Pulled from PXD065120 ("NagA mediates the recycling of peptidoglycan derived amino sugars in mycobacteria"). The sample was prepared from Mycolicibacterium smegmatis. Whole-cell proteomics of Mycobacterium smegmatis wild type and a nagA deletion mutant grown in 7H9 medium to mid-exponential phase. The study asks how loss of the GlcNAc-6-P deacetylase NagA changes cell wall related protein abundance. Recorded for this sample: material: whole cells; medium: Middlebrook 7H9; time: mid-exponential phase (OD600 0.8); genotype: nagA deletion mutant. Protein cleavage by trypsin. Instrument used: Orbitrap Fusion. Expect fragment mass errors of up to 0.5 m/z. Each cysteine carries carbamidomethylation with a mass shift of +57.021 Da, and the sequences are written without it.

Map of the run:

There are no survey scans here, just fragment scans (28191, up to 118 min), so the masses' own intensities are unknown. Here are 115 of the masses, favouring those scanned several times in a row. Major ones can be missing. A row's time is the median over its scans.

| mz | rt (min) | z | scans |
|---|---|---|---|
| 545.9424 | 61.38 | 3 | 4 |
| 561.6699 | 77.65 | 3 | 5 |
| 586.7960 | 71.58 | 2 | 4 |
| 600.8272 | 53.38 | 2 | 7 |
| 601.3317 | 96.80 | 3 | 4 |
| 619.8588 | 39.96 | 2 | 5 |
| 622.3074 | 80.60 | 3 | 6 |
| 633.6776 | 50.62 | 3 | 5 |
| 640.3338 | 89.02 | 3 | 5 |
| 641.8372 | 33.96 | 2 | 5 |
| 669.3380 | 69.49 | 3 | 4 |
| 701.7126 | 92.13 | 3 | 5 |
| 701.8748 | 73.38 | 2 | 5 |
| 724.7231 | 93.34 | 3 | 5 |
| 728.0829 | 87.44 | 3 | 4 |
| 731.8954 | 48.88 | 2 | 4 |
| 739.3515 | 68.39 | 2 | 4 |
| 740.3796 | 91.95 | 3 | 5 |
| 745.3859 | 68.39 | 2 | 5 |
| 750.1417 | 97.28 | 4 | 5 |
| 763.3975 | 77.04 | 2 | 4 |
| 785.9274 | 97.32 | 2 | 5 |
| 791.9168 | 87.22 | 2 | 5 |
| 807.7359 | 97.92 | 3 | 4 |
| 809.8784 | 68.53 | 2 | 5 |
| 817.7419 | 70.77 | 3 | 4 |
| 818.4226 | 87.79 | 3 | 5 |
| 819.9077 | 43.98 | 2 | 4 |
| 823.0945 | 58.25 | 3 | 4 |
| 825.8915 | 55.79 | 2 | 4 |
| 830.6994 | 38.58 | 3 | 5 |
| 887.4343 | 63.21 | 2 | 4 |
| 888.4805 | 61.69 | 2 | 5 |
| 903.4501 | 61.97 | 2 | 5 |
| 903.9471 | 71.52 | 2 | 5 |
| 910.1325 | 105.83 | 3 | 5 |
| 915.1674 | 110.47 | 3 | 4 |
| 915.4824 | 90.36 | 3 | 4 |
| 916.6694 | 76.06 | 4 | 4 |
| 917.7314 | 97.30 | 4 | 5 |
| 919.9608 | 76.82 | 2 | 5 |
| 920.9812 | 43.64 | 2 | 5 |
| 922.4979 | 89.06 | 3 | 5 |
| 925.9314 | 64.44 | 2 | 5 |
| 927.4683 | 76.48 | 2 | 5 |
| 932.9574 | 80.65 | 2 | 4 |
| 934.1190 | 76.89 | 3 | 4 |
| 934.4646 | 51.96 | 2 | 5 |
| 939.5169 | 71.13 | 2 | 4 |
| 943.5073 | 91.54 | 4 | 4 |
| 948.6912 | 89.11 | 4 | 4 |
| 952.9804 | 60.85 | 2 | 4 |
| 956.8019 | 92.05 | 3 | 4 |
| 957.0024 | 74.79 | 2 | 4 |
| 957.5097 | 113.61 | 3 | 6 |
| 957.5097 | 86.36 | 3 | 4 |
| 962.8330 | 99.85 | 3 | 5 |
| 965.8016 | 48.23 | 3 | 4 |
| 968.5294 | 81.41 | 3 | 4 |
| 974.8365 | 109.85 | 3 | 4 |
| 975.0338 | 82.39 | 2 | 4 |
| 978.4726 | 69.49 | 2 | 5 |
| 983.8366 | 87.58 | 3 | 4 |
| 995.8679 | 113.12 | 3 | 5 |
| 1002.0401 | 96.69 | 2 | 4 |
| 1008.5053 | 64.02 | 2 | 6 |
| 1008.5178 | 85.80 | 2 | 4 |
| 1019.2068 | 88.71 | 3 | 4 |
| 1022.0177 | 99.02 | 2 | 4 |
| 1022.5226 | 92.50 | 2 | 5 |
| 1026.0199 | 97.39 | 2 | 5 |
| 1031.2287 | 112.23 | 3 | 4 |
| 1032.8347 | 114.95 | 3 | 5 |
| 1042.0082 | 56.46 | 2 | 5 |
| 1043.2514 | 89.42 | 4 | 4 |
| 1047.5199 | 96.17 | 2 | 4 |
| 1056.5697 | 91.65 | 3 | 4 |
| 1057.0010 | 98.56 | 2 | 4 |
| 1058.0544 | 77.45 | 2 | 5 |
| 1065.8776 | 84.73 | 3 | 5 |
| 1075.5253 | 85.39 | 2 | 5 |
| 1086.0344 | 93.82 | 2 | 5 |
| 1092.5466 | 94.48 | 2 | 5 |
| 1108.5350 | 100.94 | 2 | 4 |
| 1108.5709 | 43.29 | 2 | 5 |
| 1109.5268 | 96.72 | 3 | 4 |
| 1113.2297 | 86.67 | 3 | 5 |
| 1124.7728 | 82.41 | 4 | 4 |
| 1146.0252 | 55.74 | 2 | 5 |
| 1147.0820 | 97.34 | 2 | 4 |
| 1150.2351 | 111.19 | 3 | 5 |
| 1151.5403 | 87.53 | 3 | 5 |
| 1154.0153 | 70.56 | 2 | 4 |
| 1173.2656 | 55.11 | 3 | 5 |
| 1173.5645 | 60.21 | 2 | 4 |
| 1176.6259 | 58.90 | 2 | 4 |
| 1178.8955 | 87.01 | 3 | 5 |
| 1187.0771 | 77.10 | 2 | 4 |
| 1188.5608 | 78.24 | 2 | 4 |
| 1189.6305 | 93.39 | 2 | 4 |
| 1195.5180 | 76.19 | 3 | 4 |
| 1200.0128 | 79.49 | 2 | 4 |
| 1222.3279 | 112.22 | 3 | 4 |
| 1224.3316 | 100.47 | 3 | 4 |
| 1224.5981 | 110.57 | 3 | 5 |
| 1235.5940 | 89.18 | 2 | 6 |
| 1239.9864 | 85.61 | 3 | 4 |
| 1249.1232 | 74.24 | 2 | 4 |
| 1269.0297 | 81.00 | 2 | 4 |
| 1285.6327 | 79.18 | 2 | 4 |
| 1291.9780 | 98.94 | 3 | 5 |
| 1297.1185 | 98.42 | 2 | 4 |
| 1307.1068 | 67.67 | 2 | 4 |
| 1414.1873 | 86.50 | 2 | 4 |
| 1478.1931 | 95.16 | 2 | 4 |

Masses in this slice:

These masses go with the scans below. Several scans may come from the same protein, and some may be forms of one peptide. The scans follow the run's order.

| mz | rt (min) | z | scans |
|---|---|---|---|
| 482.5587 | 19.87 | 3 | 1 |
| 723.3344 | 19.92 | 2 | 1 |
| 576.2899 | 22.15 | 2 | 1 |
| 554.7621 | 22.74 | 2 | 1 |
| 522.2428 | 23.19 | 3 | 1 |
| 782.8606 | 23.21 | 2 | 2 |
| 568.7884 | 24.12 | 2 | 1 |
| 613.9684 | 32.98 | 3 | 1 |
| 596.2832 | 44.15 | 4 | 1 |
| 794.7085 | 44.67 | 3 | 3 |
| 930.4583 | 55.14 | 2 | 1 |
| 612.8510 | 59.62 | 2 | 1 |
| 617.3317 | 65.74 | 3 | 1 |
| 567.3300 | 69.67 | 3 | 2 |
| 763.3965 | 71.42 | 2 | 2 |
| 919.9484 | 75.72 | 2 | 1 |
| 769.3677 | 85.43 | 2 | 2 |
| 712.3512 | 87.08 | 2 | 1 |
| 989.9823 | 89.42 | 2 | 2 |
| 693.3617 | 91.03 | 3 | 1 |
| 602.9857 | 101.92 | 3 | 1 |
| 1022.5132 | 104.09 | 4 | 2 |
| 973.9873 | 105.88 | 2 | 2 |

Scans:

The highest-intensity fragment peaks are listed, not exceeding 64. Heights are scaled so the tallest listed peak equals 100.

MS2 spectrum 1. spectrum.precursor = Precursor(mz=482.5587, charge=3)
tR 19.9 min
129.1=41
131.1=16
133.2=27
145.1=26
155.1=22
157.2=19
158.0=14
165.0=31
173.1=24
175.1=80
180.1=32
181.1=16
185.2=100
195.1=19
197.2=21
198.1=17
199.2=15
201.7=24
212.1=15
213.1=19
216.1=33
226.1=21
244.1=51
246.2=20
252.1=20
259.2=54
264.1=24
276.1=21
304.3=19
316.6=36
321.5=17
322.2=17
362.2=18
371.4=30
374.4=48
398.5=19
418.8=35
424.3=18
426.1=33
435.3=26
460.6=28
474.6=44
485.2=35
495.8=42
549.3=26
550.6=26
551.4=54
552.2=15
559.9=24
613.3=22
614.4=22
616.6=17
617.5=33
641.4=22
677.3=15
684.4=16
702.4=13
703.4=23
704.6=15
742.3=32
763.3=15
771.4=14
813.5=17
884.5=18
Sequence: LVDQAGDDDDRAR, very high, 99%
Ions assigned: 157.2 (y1-H2O), 175.1 (y1), 185.2 (a2), 195.1 (b2-H2O), 201.7 (y3++), 213.1 (b2), 246.2 (y2), 259.2 (y4++), 316.6 (y5++), 374.4 (y6++), 460.6 (y8++), 495.8 (y9++), 559.9 (y10++), 617.5 (y11++)

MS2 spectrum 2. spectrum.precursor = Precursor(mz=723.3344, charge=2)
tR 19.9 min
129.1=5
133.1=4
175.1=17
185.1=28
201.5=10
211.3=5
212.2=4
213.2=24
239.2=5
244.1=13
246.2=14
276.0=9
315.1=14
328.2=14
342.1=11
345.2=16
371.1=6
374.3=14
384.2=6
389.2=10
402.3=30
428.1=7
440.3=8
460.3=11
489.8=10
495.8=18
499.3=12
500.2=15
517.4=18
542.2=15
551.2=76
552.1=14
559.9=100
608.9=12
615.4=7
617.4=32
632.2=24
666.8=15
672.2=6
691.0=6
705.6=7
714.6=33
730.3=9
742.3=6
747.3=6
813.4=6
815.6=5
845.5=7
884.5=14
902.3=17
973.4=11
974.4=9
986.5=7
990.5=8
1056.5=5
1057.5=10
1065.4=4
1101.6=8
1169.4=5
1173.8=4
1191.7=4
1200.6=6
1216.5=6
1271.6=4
The same neutral mass as scan 1, at another charge and at about the same time. The peaks in common include scan 1's b2, y1, y2, y6++, y8++, y9++, y10++ and y11++.
Sequence: LVDQAGDDDDRAR, very high, 99%
Ions assigned: 175.1 (y1), 185.1 (a2), 213.2 (b2), 246.2 (y2), 328.2 (b3), 374.3 (y6++), 402.3 (y3), 460.3 (y8++), 495.8 (y9++), 499.3 (a5 or y4-H2O), 500.2 (y4-NH3), 517.4 (y4), 559.9 (y10++), 615.4 (y5-NH3), 617.4 (y11++), 632.2 (y5), 666.8 (y12++), 714.6 (parent-H2O++), 730.3 (y6-NH3), 747.3 (y6), 845.5 (y7-NH3), 902.3 (y8-NH3), 973.4 (y9-NH3), 974.4 (y9-NH3 isotope), 990.5 (y9), 1200.6 (b11), 1216.5 (y11-NH3), 1271.6 (b12)

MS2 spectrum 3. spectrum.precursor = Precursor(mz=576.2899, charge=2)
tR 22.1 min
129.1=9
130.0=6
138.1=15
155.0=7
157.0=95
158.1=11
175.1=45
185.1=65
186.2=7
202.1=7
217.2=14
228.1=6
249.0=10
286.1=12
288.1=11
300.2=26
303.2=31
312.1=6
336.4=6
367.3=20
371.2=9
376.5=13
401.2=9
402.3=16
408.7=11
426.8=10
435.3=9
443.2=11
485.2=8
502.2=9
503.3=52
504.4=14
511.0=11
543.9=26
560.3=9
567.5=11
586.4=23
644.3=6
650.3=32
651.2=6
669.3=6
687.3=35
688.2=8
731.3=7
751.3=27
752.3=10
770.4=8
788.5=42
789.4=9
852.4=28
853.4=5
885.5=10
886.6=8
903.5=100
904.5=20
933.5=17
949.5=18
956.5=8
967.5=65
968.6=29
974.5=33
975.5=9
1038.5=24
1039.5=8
Sequence: LADTTM[Oxidation]TVQR, very high, 99%
Ions assigned: 157.0 (a2 or y1-H2O), 175.1 (y1), 185.1 (b2), 286.1 (y2-NH3), 300.2 (b3), 303.2 (y2), 376.5 (y6++), 401.2 (b4), 402.3 (y3), 426.8 (y7++), 502.2 (b5), 503.3 (y4), 504.4 (y4 isotope), 567.5 (parent-H2O++), 650.3 (y5), 651.2 (y5 isotope), 751.3 (y6), 752.3 (y6 isotope), 852.4 (y7), 853.4 (y7 isotope), 949.5 (y8-H2O or a9), 967.5 (y8), 968.6 (y8 isotope), 1038.5 (y9), 1039.5 (y9 isotope)

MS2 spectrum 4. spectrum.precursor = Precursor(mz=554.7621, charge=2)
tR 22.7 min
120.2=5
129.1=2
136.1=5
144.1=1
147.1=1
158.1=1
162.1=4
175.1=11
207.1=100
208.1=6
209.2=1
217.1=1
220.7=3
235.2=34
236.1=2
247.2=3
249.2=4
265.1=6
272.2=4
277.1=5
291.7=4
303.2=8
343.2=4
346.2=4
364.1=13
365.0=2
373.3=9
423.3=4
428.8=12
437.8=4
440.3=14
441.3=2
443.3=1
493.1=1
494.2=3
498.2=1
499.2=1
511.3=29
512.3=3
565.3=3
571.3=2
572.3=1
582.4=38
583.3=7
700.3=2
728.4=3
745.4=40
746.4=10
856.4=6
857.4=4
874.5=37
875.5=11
Sequence: SFEYAAHQR, very high, 99%
Ions assigned: 120.2 (immonium F), 136.1 (immonium Y), 175.1 (y1), 207.1 (a2), 217.1 (b2-H2O), 235.2 (b2), 291.7 (y5++), 303.2 (y2), 346.2 (b3-H2O), 364.1 (b3), 365.0 (b3 isotope), 373.3 (y6++), 423.3 (y3-NH3), 428.8 (y7-H2O++), 437.8 (y7++), 440.3 (y3), 441.3 (y3 isotope), 494.2 (y4-NH3), 511.3 (y4), 512.3 (y4 isotope), 565.3 (y5-NH3), 582.4 (y5), 583.3 (y5 isotope), 728.4 (y6-NH3), 745.4 (y6), 746.4 (y6 isotope), 856.4 (y7-H2O), 874.5 (y7), 875.5 (y7 isotope)

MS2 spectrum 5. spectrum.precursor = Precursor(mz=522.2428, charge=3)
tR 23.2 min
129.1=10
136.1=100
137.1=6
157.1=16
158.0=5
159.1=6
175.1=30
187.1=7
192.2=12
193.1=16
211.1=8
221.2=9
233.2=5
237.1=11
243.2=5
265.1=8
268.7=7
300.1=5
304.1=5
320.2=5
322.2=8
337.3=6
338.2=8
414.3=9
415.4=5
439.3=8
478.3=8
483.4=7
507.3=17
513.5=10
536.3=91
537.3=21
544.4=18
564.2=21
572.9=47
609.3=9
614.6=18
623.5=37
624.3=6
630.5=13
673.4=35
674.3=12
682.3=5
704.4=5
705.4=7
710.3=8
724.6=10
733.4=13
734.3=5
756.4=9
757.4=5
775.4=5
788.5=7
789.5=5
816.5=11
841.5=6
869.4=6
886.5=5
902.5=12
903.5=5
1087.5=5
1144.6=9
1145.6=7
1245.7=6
Sequence: VGYTGGQNDHPTYR, very high, 99%
Ions assigned: 129.1 (a2), 136.1 (immonium Y), 157.1 (b2), 175.1 (y1), 211.1 (b4++ or y3-H2O++), 337.3 (y5++), 338.2 (y2), 439.3 (y3), 478.3 (b5), 536.3 (y4), 537.3 (y4 isotope), 544.4 (y9++), 572.9 (y10++), 614.6 (b12++ or y11-H2O++), 623.5 (y11++), 673.4 (y5), 674.3 (y5 isotope), 733.4 (y13++), 788.5 (y6), 789.5 (y6 isotope), 902.5 (y7), 903.5 (y7 isotope), 1087.5 (y9), 1144.6 (y10), 1145.6 (y10 isotope), 1245.7 (y11)

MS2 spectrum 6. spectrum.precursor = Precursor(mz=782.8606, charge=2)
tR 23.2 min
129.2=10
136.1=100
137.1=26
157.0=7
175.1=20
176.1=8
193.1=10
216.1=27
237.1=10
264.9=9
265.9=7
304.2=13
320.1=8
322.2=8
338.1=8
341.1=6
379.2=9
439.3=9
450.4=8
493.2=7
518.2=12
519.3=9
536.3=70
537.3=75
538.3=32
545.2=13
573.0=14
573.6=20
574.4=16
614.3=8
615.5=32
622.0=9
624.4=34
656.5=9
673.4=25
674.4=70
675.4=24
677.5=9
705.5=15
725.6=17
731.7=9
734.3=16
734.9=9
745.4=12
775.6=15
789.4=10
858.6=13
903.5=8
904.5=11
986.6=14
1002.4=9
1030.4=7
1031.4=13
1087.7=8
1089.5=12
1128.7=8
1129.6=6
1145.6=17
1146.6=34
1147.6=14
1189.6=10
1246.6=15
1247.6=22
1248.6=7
The same neutral mass as scan 5, at another charge and at about the same time. Recurring here: scan 5's b2, y1, y2, y3, y4, y5, y9 and y10++.
Sequence: VGYTGGQNDHPTYR, very high, 99%
Ions assigned: 129.2 (a2), 136.1 (immonium Y), 157.0 (b2), 175.1 (y1), 338.1 (y2), 439.3 (y3), 450.4 (a5), 518.2 (y4-H2O or b6-NH3), 536.3 (y4), 573.0 (y10++), 614.3 (b12++ or y11-H2O++), 673.4 (y5), 1030.4 (y8), 1087.7 (y9)

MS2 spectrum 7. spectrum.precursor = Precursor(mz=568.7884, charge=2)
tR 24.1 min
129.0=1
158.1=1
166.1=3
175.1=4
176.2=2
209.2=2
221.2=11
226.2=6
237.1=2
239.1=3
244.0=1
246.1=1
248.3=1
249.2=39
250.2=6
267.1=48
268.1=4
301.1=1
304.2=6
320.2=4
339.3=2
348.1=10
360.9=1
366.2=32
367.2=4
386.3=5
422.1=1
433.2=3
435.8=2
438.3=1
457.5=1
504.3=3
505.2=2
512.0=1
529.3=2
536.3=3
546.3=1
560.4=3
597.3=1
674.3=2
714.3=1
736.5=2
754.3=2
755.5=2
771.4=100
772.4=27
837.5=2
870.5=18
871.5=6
Sequence: EHVPQIEER, very high, 99%
Ions assigned: 175.1 (y1), 239.1 (a2), 249.2 (b2-H2O), 267.1 (b2), 304.2 (y2), 348.1 (b3-H2O), 366.2 (b3), 367.2 (b3 isotope), 386.3 (y6++), 433.2 (y3), 504.3 (y8++), 529.3 (y4-NH3), 771.4 (y6), 772.4 (y6 isotope), 870.5 (y7), 871.5 (y7 isotope)

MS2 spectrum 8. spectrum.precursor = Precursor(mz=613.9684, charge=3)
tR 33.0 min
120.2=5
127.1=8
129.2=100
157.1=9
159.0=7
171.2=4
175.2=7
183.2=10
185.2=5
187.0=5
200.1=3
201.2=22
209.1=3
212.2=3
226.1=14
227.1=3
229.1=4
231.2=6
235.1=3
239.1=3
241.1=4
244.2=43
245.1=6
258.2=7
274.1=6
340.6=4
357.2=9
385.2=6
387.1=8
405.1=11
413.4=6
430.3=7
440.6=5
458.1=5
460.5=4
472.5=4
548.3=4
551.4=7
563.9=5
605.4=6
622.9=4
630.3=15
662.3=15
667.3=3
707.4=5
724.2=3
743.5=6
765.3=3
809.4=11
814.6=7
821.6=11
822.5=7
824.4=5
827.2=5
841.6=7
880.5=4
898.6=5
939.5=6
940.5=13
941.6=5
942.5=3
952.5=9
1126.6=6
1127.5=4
Sequence: EVAEHGGM[Oxidation]AQAISEGIPK, very high, 99%
Ions assigned: 129.2 (y1-H2O), 201.2 (a2), 226.1 (y2-H2O), 229.1 (b2), 244.2 (y2), 357.2 (y3), 405.1 (b8-H2O++), 548.3 (b5-H2O), 605.4 (b6-H2O), 630.3 (y6), 662.3 (b7-H2O), 743.5 (y7), 809.4 (b8-H2O), 814.6 (y8), 827.2 (b8), 898.6 (b9)

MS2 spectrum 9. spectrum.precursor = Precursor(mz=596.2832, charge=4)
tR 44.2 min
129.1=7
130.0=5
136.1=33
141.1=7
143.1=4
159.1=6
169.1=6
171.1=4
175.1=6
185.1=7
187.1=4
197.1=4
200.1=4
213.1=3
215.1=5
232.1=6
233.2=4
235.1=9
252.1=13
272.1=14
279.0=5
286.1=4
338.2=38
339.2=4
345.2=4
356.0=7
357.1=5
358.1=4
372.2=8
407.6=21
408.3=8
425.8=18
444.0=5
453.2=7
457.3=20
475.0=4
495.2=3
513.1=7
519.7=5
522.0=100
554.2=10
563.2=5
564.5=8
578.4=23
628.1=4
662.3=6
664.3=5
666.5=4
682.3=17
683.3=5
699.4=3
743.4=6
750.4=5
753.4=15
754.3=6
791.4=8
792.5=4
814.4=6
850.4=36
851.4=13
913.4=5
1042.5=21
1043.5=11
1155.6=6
Sequence: NHPGHAEAVEIVYDPAQTDYR, very high, 99%
Ions assigned: 136.1 (immonium Y), 175.1 (y1), 235.1 (b2-NH3), 252.1 (b2), 272.1 (b5++), 338.2 (y2), 372.2 (b7++), 407.6 (b8++), 425.8 (y7++), 453.2 (y3), 457.3 (b9++), 522.0 (b10++), 554.2 (y4), 578.4 (b11++), 664.3 (y5-H2O), 682.3 (y5), 683.3 (y5 isotope), 743.4 (b7), 753.4 (y6), 754.3 (y6 isotope), 814.4 (b8), 850.4 (y7), 851.4 (y7 isotope), 913.4 (b9), 1042.5 (b10), 1043.5 (b10 isotope), 1155.6 (b11)

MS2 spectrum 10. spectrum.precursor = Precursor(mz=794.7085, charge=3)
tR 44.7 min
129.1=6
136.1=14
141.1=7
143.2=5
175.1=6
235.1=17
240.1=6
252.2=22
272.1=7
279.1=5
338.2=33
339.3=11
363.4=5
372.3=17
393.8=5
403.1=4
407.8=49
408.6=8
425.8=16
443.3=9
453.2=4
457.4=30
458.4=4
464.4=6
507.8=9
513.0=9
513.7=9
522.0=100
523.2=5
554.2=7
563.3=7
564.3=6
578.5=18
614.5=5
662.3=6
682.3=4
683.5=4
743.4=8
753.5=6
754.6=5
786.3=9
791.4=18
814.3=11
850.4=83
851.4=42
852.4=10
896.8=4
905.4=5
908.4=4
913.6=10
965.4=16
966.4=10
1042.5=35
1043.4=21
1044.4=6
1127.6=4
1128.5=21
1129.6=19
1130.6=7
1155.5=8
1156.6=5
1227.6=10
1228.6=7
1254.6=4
Same neutral mass as scan 9, at another charge. Shared peaks include scan 9's y1, y2, y3, y4, y5, y6, y7 and y7++.
Sequence: NHPGHAEAVEIVYDPAQTDYR, very high, 99%
Ions assigned: 136.1 (immonium Y), 175.1 (y1), 235.1 (b2-NH3), 252.2 (b2), 272.1 (b5++), 338.2 (y2), 372.3 (b7++), 407.8 (b8++), 425.8 (y7++), 453.2 (y3), 457.4 (b9++), 513.0 (b10-H2O++), 522.0 (b10++), 554.2 (y4), 578.5 (b11++), 682.3 (y5), 743.4 (b7), 753.5 (y6), 786.3 (a8), 814.3 (b8), 850.4 (y7), 851.4 (y7 isotope), 965.4 (y8 or b18++), 1042.5 (b10), 1043.4 (b10 isotope), 1128.5 (y9), 1155.5 (b11), 1156.6 (b11 isotope), 1227.6 (y10), 1228.6 (y10 isotope), 1254.6 (b12)

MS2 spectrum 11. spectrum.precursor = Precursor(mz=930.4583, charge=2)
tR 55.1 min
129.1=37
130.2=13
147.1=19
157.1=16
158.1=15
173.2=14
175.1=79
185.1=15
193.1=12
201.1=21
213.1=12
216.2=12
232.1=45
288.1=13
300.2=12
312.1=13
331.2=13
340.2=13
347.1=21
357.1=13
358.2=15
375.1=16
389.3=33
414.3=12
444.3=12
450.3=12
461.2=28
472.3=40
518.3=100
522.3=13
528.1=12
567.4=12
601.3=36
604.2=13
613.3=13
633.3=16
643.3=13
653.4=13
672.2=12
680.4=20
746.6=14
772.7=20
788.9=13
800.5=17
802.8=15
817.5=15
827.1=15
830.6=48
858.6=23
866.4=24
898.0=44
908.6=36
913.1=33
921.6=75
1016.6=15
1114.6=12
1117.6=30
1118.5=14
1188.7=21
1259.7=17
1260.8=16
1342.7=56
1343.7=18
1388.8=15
Sequence: AERDEAATQAALDELTR, very high, 99%
Ions assigned: 157.1 (y1-H2O), 173.2 (a2), 175.1 (y1), 201.1 (b2), 340.2 (b3-NH3), 357.1 (b3), 389.3 (y3), 444.3 (a4), 472.3 (b4), 518.3 (y4), 522.3 (b10++), 601.3 (b5), 633.3 (y5), 672.2 (b6), 746.6 (y6), 800.5 (y7-NH3), 817.5 (y7), 830.6 (y15++), 921.6 (parent-H2O++), 1016.6 (y9), 1114.6 (b11), 1117.6 (y10), 1118.5 (y10 isotope), 1188.7 (y11), 1259.7 (y12), 1260.8 (y12 isotope), 1342.7 (b13), 1343.7 (b13 isotope), 1388.8 (y13)

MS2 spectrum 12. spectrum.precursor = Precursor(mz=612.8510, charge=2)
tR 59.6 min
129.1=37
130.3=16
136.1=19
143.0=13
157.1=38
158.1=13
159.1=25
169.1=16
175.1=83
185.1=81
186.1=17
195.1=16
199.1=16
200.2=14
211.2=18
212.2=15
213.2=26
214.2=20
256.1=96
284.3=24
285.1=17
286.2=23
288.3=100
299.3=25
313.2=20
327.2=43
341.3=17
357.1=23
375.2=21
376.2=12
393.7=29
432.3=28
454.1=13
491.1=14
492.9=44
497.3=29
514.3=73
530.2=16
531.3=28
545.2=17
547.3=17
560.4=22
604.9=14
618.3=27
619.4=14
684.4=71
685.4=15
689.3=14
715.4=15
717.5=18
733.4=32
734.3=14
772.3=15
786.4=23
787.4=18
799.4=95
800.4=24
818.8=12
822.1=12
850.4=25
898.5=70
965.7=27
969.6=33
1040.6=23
Sequence: LAAAVDAVPELR, very high, 99%
Ions assigned: 157.1 (a2 or y1-H2O), 175.1 (y1), 185.1 (b2), 256.1 (b3), 288.3 (y2), 299.3 (a4), 327.2 (b4), 497.3 (y4-NH3), 514.3 (y4), 684.4 (y6), 685.4 (y6 isotope), 799.4 (y7), 800.4 (y7 isotope), 898.5 (y8), 969.6 (y9), 1040.6 (y10)

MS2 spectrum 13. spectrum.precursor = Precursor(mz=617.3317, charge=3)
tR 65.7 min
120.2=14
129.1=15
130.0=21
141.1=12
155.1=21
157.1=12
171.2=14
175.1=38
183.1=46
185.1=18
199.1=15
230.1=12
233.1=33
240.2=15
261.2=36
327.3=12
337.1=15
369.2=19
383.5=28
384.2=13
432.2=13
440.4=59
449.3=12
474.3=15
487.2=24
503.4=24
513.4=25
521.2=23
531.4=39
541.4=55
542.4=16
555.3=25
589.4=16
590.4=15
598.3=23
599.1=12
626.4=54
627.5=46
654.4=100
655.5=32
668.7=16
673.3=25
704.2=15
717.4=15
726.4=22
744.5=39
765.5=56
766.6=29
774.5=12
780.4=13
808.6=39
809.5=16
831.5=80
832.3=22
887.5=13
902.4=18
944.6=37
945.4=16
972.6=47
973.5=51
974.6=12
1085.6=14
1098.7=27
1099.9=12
Sequence: FVREPDVELPLDAPPR, very high, 99%
Ions assigned: 120.2 (immonium F), 157.1 (y1-H2O), 175.1 (y1), 369.2 (y3), 383.5 (y7++), 440.4 (y4), 555.3 (y5), 726.4 (b6-H2O), 744.5 (b6), 765.5 (y7), 766.6 (y7 isotope), 972.6 (b8), 1085.6 (b9)

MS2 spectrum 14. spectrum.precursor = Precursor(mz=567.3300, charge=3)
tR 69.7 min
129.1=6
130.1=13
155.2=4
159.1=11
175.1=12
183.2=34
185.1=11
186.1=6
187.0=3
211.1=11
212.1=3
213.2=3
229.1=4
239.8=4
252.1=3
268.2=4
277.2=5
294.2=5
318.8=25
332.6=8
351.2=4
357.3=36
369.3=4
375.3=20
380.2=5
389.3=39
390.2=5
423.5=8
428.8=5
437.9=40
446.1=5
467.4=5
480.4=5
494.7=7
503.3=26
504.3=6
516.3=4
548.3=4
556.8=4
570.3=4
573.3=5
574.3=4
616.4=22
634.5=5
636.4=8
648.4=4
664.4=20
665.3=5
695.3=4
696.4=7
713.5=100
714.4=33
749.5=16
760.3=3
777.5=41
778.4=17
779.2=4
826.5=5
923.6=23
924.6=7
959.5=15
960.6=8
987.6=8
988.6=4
Sequence: HRPSWLPIPLGSIAR, very high, 99%
Ions assigned: 159.1 (immonium W), 175.1 (y1), 229.1 (y2-NH3), 252.1 (y5++), 277.2 (b2-NH3), 294.2 (b2), 357.3 (y7++), 389.3 (b6++), 437.9 (b7++), 503.3 (y5), 504.3 (y5 isotope), 616.4 (y6), 636.4 (a5), 664.4 (b5), 665.3 (b5 isotope), 696.4 (y7-NH3), 713.5 (y7), 714.4 (y7 isotope), 749.5 (a6), 777.5 (b6), 778.4 (b6 isotope), 826.5 (y8), 923.6 (y9), 924.6 (y9 isotope), 987.6 (b8), 988.6 (b8 isotope)

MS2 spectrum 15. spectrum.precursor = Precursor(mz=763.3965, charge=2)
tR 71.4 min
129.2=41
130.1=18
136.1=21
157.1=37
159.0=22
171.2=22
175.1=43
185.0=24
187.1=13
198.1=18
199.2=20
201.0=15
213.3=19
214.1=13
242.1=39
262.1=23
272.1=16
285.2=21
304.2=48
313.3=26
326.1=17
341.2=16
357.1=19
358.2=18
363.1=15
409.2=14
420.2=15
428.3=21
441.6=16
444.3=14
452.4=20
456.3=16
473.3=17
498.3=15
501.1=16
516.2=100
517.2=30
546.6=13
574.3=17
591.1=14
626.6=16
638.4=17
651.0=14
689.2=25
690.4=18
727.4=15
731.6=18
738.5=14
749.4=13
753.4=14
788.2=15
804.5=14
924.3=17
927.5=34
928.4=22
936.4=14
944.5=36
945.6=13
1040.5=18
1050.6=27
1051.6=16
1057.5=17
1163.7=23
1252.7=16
Sequence: ALGVQIDVVDPDER, very high, 99%
Ions assigned: 157.1 (a2), 175.1 (y1), 185.0 (b2), 242.1 (b3), 304.2 (y2), 341.2 (b4), 516.2 (y4), 517.2 (y4 isotope), 944.5 (y8), 945.6 (y8 isotope), 1040.5 (y9-NH3), 1057.5 (y9)

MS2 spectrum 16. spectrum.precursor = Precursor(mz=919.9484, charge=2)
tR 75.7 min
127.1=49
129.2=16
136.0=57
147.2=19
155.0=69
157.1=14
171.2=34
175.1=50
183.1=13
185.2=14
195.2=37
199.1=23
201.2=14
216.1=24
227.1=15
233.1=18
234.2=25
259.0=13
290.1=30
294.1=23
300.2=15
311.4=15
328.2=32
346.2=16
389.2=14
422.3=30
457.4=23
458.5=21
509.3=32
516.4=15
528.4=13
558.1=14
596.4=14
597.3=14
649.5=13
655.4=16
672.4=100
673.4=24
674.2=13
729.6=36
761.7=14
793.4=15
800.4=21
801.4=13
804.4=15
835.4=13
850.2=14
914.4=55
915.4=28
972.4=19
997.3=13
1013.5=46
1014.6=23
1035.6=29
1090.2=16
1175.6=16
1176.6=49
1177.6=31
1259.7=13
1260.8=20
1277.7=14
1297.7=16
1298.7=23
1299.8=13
Sequence: GPYPTM[Oxidation]YVNQPWTIR, very high, 99%
Ions assigned: 127.1 (a2), 136.0 (immonium Y), 155.0 (b2), 157.1 (y1-H2O), 175.1 (y1), 290.1 (a3), 300.2 (b3-H2O), 389.2 (y3), 655.4 (y5-NH3), 672.4 (y5), 673.4 (y5 isotope), 800.4 (y6), 801.4 (y6 isotope), 914.4 (y7), 915.4 (y7 isotope), 1013.5 (y8), 1014.6 (y8 isotope), 1176.6 (y9), 1177.6 (y9 isotope)

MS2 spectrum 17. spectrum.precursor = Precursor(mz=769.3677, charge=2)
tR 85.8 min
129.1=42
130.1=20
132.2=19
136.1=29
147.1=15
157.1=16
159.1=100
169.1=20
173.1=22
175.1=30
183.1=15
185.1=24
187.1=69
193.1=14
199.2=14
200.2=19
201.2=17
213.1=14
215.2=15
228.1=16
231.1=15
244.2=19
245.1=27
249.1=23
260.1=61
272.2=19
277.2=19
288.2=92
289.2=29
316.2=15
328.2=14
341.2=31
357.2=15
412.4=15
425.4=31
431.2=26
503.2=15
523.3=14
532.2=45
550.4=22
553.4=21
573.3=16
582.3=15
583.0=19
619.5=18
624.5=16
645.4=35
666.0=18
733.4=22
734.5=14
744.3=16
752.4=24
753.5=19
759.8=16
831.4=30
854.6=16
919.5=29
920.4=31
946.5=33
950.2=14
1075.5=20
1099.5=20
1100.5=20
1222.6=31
Sequence: SVEFEDWLTQQR, very high, 99%
Ions assigned: 157.1 (y1-H2O), 169.1 (b2-H2O), 175.1 (y1), 187.1 (b2), 288.2 (a3), 316.2 (b3), 431.2 (y3), 532.2 (y4), 645.4 (y5), 831.4 (y6), 946.5 (y7), 1075.5 (y8), 1222.6 (y9)

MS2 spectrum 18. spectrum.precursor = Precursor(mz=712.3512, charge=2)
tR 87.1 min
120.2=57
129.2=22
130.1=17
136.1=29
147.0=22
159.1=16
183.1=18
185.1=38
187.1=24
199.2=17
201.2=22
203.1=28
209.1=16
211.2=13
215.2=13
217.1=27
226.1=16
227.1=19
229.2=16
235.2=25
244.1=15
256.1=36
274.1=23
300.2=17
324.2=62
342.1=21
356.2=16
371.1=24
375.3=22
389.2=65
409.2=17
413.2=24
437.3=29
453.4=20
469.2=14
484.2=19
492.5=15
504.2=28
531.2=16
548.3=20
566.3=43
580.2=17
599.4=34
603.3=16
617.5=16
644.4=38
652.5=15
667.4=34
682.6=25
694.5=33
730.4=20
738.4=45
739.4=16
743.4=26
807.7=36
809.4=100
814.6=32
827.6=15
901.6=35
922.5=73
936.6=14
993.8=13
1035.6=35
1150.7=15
Sequence: DSADLLAAYELDK, very high, 99%
Ions assigned: 129.2 (y1-H2O), 136.1 (immonium Y), 147.0 (y1), 185.1 (b2-H2O), 203.1 (b2), 244.1 (y2-H2O), 256.1 (b3-H2O), 274.1 (b3), 371.1 (b4-H2O), 375.3 (y3), 389.2 (b4), 484.2 (b5-H2O), 504.2 (y4), 667.4 (y5), 738.4 (y6), 809.4 (y7), 922.5 (y8), 1035.6 (y9), 1150.7 (y10)

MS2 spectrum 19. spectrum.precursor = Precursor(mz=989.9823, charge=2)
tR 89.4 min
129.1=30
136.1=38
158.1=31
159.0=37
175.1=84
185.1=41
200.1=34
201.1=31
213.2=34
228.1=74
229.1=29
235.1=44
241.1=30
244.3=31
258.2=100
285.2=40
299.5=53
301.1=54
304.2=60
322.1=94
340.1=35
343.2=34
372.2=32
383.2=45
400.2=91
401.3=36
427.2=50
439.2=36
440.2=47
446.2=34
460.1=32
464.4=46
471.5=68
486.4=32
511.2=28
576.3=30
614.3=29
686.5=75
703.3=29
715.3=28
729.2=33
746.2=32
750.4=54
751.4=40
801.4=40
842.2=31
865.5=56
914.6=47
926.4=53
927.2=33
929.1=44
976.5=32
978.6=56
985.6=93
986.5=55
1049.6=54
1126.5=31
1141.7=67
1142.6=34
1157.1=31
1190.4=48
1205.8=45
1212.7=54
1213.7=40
Sequence: VQGDVGM[Oxidation]AGVAIDSILDM[Oxidation]R, very high, 99%
Ions assigned: 175.1 (y1), 228.1 (b2), 285.2 (b3), 322.1 (y2), 383.2 (b4-NH3), 400.2 (b4), 703.3 (b7), 750.4 (y6), 865.5 (y7), 978.6 (y8), 1049.6 (y9), 1205.8 (y11)

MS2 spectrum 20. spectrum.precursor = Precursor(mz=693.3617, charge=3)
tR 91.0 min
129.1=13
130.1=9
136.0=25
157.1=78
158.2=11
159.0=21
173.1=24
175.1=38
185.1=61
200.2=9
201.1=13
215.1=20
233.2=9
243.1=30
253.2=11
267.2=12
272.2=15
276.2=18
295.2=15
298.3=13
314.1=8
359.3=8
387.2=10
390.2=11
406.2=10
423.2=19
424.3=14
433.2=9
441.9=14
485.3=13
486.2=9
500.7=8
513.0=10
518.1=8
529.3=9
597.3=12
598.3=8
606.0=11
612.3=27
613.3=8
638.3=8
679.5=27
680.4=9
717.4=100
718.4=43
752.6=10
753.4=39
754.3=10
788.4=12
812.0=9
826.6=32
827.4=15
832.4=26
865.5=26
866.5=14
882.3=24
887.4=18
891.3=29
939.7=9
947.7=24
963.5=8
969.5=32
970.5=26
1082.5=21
Sequence: ALLEFFFQIHDPTTKDR, very high, 99%
Ions assigned: 157.1 (a2 or y1-H2O), 175.1 (y1), 185.1 (b2), 272.2 (y2-H2O), 298.3 (b3), 359.3 (y6++), 485.3 (y8++), 606.0 (y10++), 679.5 (y11++), 717.4 (y6), 718.4 (y6 isotope), 826.6 (y13++), 832.4 (y7), 947.7 (y15++), 969.5 (y8), 1082.5 (y9)

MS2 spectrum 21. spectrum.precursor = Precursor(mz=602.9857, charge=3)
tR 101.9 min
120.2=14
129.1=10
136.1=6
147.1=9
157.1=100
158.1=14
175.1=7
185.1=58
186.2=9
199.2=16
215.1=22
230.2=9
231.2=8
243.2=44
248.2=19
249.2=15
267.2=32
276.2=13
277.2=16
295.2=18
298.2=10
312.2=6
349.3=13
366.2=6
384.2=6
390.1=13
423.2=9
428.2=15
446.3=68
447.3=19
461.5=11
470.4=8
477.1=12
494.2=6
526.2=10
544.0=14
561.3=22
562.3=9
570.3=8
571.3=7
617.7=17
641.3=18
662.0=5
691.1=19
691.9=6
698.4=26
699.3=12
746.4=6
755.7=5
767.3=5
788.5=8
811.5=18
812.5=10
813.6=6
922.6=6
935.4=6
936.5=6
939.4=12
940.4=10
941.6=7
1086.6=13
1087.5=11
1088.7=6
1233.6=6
Relative to scan 20, the neutral mass is about 271.13 Da lighter. The peaks in common include that scan's b2 and b3. Moved by the same mass, divided by the ion's charge: scan 20's y6 to 446.3 (y4 here), y7 to 561.3 (y5 here), y8 to 698.4 (y6 here), y9 to 811.5 (y7 here), y10++ to 470.4 (y8++ here).
Sequence: ALLEFFFQIHDPTTK, very high, 99%
Ions assigned: 120.2 (immonium F), 129.1 (y1-H2O), 147.1 (y1), 157.1 (a2), 175.1 (y3++), 185.1 (b2), 230.2 (y2-H2O), 248.2 (y2), 298.2 (b3), 349.3 (y3), 446.3 (y4), 447.3 (y4 isotope), 470.4 (y8++), 544.0 (y9++), 561.3 (y5), 562.3 (y5 isotope), 617.7 (y10++), 691.1 (y11++), 698.4 (y6), 699.3 (y6 isotope), 746.4 (y12-H2O++), 755.7 (y12++), 811.5 (y7), 812.5 (y7 isotope), 939.4 (y8), 1086.6 (y9), 1087.5 (y9 isotope), 1233.6 (y10)

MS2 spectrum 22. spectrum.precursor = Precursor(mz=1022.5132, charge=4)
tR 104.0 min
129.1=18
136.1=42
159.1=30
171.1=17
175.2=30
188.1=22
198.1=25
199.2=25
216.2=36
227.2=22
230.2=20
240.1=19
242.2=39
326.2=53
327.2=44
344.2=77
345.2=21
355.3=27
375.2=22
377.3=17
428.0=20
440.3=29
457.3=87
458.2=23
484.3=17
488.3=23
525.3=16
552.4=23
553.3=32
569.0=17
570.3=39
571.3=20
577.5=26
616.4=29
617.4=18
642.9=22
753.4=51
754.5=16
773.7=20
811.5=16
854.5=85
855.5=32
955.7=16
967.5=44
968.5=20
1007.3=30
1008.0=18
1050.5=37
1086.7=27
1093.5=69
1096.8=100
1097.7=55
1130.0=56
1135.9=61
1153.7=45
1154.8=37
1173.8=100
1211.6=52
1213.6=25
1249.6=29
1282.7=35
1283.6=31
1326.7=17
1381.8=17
Sequence: NTQLLLQQESGTTRPIDPWGGSYYVEWLTHQLAER, very high, 99%
Ions assigned: 136.1 (immonium Y), 159.1 (immonium W), 175.2 (y1), 188.1 (a2 or y3++), 198.1 (b2-H2O), 216.2 (b2), 326.2 (b3-H2O), 344.2 (b3), 375.2 (y3), 377.3 (y6++), 428.0 (y7++), 440.3 (b4-NH3), 457.3 (b4), 458.2 (b4 isotope), 484.3 (y8++), 488.3 (y4), 552.4 (b5-H2O), 553.3 (b5-NH3), 570.3 (b5), 571.3 (b5 isotope), 577.5 (y9++), 616.4 (y5), 753.4 (y6), 754.5 (y6 isotope), 811.5 (b7), 854.5 (y7), 855.5 (y7 isotope), 967.5 (y8), 968.5 (y8 isotope), 1007.3 (y26+++), 1050.5 (y27+++), 1096.8 (y18++), 1135.9 (y29+++), 1153.7 (y9), 1154.8 (y9 isotope), 1282.7 (y10), 1283.6 (y10 isotope), 1381.8 (y11)

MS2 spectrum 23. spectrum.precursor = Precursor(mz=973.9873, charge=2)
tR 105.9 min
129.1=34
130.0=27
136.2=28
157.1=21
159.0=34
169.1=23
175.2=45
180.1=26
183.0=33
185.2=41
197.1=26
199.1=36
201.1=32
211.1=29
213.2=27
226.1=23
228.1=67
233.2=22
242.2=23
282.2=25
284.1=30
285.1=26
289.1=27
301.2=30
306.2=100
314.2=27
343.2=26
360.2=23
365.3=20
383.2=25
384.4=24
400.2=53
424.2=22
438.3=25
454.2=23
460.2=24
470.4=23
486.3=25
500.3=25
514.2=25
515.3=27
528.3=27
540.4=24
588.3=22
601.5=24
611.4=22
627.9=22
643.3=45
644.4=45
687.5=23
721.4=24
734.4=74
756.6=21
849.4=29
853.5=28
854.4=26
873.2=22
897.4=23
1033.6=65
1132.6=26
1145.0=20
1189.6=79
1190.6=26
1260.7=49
Compared with scan 19, this peptide measures about 31.99 Da lighter. Shared peaks include scan 19's b2, b3, b4 and y1.
Sequence: VQGDVGMAGVAIDSILDMR, very high, 99%
Ions assigned: 157.1 (y1-H2O), 175.2 (y1), 211.1 (b2-NH3), 228.1 (b2), 285.1 (b3), 289.1 (y2-NH3), 306.2 (y2), 383.2 (b4-NH3), 400.2 (b4), 528.3 (a6), 734.4 (y6), 849.4 (y7), 897.4 (b10-NH3), 1033.6 (y9), 1132.6 (y10), 1189.6 (y11), 1190.6 (y11 isotope), 1260.7 (y12)

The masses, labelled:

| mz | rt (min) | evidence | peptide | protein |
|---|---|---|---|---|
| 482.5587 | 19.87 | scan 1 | LVDQAGDDDDRAR | mak |
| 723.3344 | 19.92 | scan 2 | LVDQAGDDDDRAR | mak |
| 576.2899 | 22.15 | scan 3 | LADTTM[Oxidation]TVQR | mak |
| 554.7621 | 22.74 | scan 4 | SFEYAAHQR | mak |
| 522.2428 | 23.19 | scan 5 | VGYTGGQNDHPTYR | msrA |
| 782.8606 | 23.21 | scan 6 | VGYTGGQNDHPTYR | msrA |
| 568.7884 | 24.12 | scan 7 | EHVPQIEER | mak |
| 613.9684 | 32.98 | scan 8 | EVAEHGGM[Oxidation]AQAISEGIPK | Probable methylmalonyl-CoA mutase large subunit (A0QX36) |
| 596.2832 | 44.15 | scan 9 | NHPGHAEAVEIVYDPAQTDYR | msrA |
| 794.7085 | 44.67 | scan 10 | NHPGHAEAVEIVYDPAQTDYR | msrA |
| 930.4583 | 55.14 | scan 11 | AERDEAATQAALDELTR | Probable methylmalonyl-CoA mutase large subunit (A0QX36) |
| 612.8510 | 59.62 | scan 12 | LAAAVDAVPELR | mak |
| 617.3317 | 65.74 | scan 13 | FVREPDVELPLDAPPR | mak |
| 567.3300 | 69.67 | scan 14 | HRPSWLPIPLGSIAR | mak |
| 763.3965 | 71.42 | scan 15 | ALGVQIDVVDPDER | ppnK |
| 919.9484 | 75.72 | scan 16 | GPYPTM[Oxidation]YVNQPWTIR | Probable methylmalonyl-CoA mutase large subunit (A0QX36) |
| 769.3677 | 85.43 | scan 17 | SVEFEDWLTQQR | mak |
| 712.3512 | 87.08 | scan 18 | DSADLLAAYELDK | mak |
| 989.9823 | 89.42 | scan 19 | VQGDVGM[Oxidation]AGVAIDSILDM[Oxidation]R | Probable methylmalonyl-CoA mutase large subunit (A0QX36) |
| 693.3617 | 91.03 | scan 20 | ALLEFFFQIHDPTTKDR | msrA |
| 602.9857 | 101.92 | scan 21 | ALLEFFFQIHDPTTK | msrA |
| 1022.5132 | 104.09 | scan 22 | NTQLLLQQESGTTRPIDPWGGSYYVEWLTHQLAER | Probable methylmalonyl-CoA mutase large subunit (A0QX36) |
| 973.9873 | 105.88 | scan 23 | VQGDVGMAGVAIDSILDMR | Probable methylmalonyl-CoA mutase large subunit (A0QX36) |

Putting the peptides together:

- Scans 1, 2, 3, 4, 7, 12, 13, 14, 17 and 18: 9 peptides of Maltokinase (mak, A0R6D9). These scans cover residues 2-13, 110-125, 267-287, 291-300, 349-370, 401-413 and 424-438 of its 441 residues.
- Scans 5, 6, 9, 10, 20 and 21: 4 peptides of Peptide methionine sulfoxide reductase MsrA (msrA, A0R6A2). These scans cover residues 32-83 of its 171 residues.
- Scans 8, 11, 16, 19, 22 and 23: 5 peptides of Probable methylmalonyl-CoA mutase large subunit (MSMEG_3159, A0QX36). These scans cover residues 90-104, 149-167, 402-436, 443-460 and 518-534 of its 751 residues.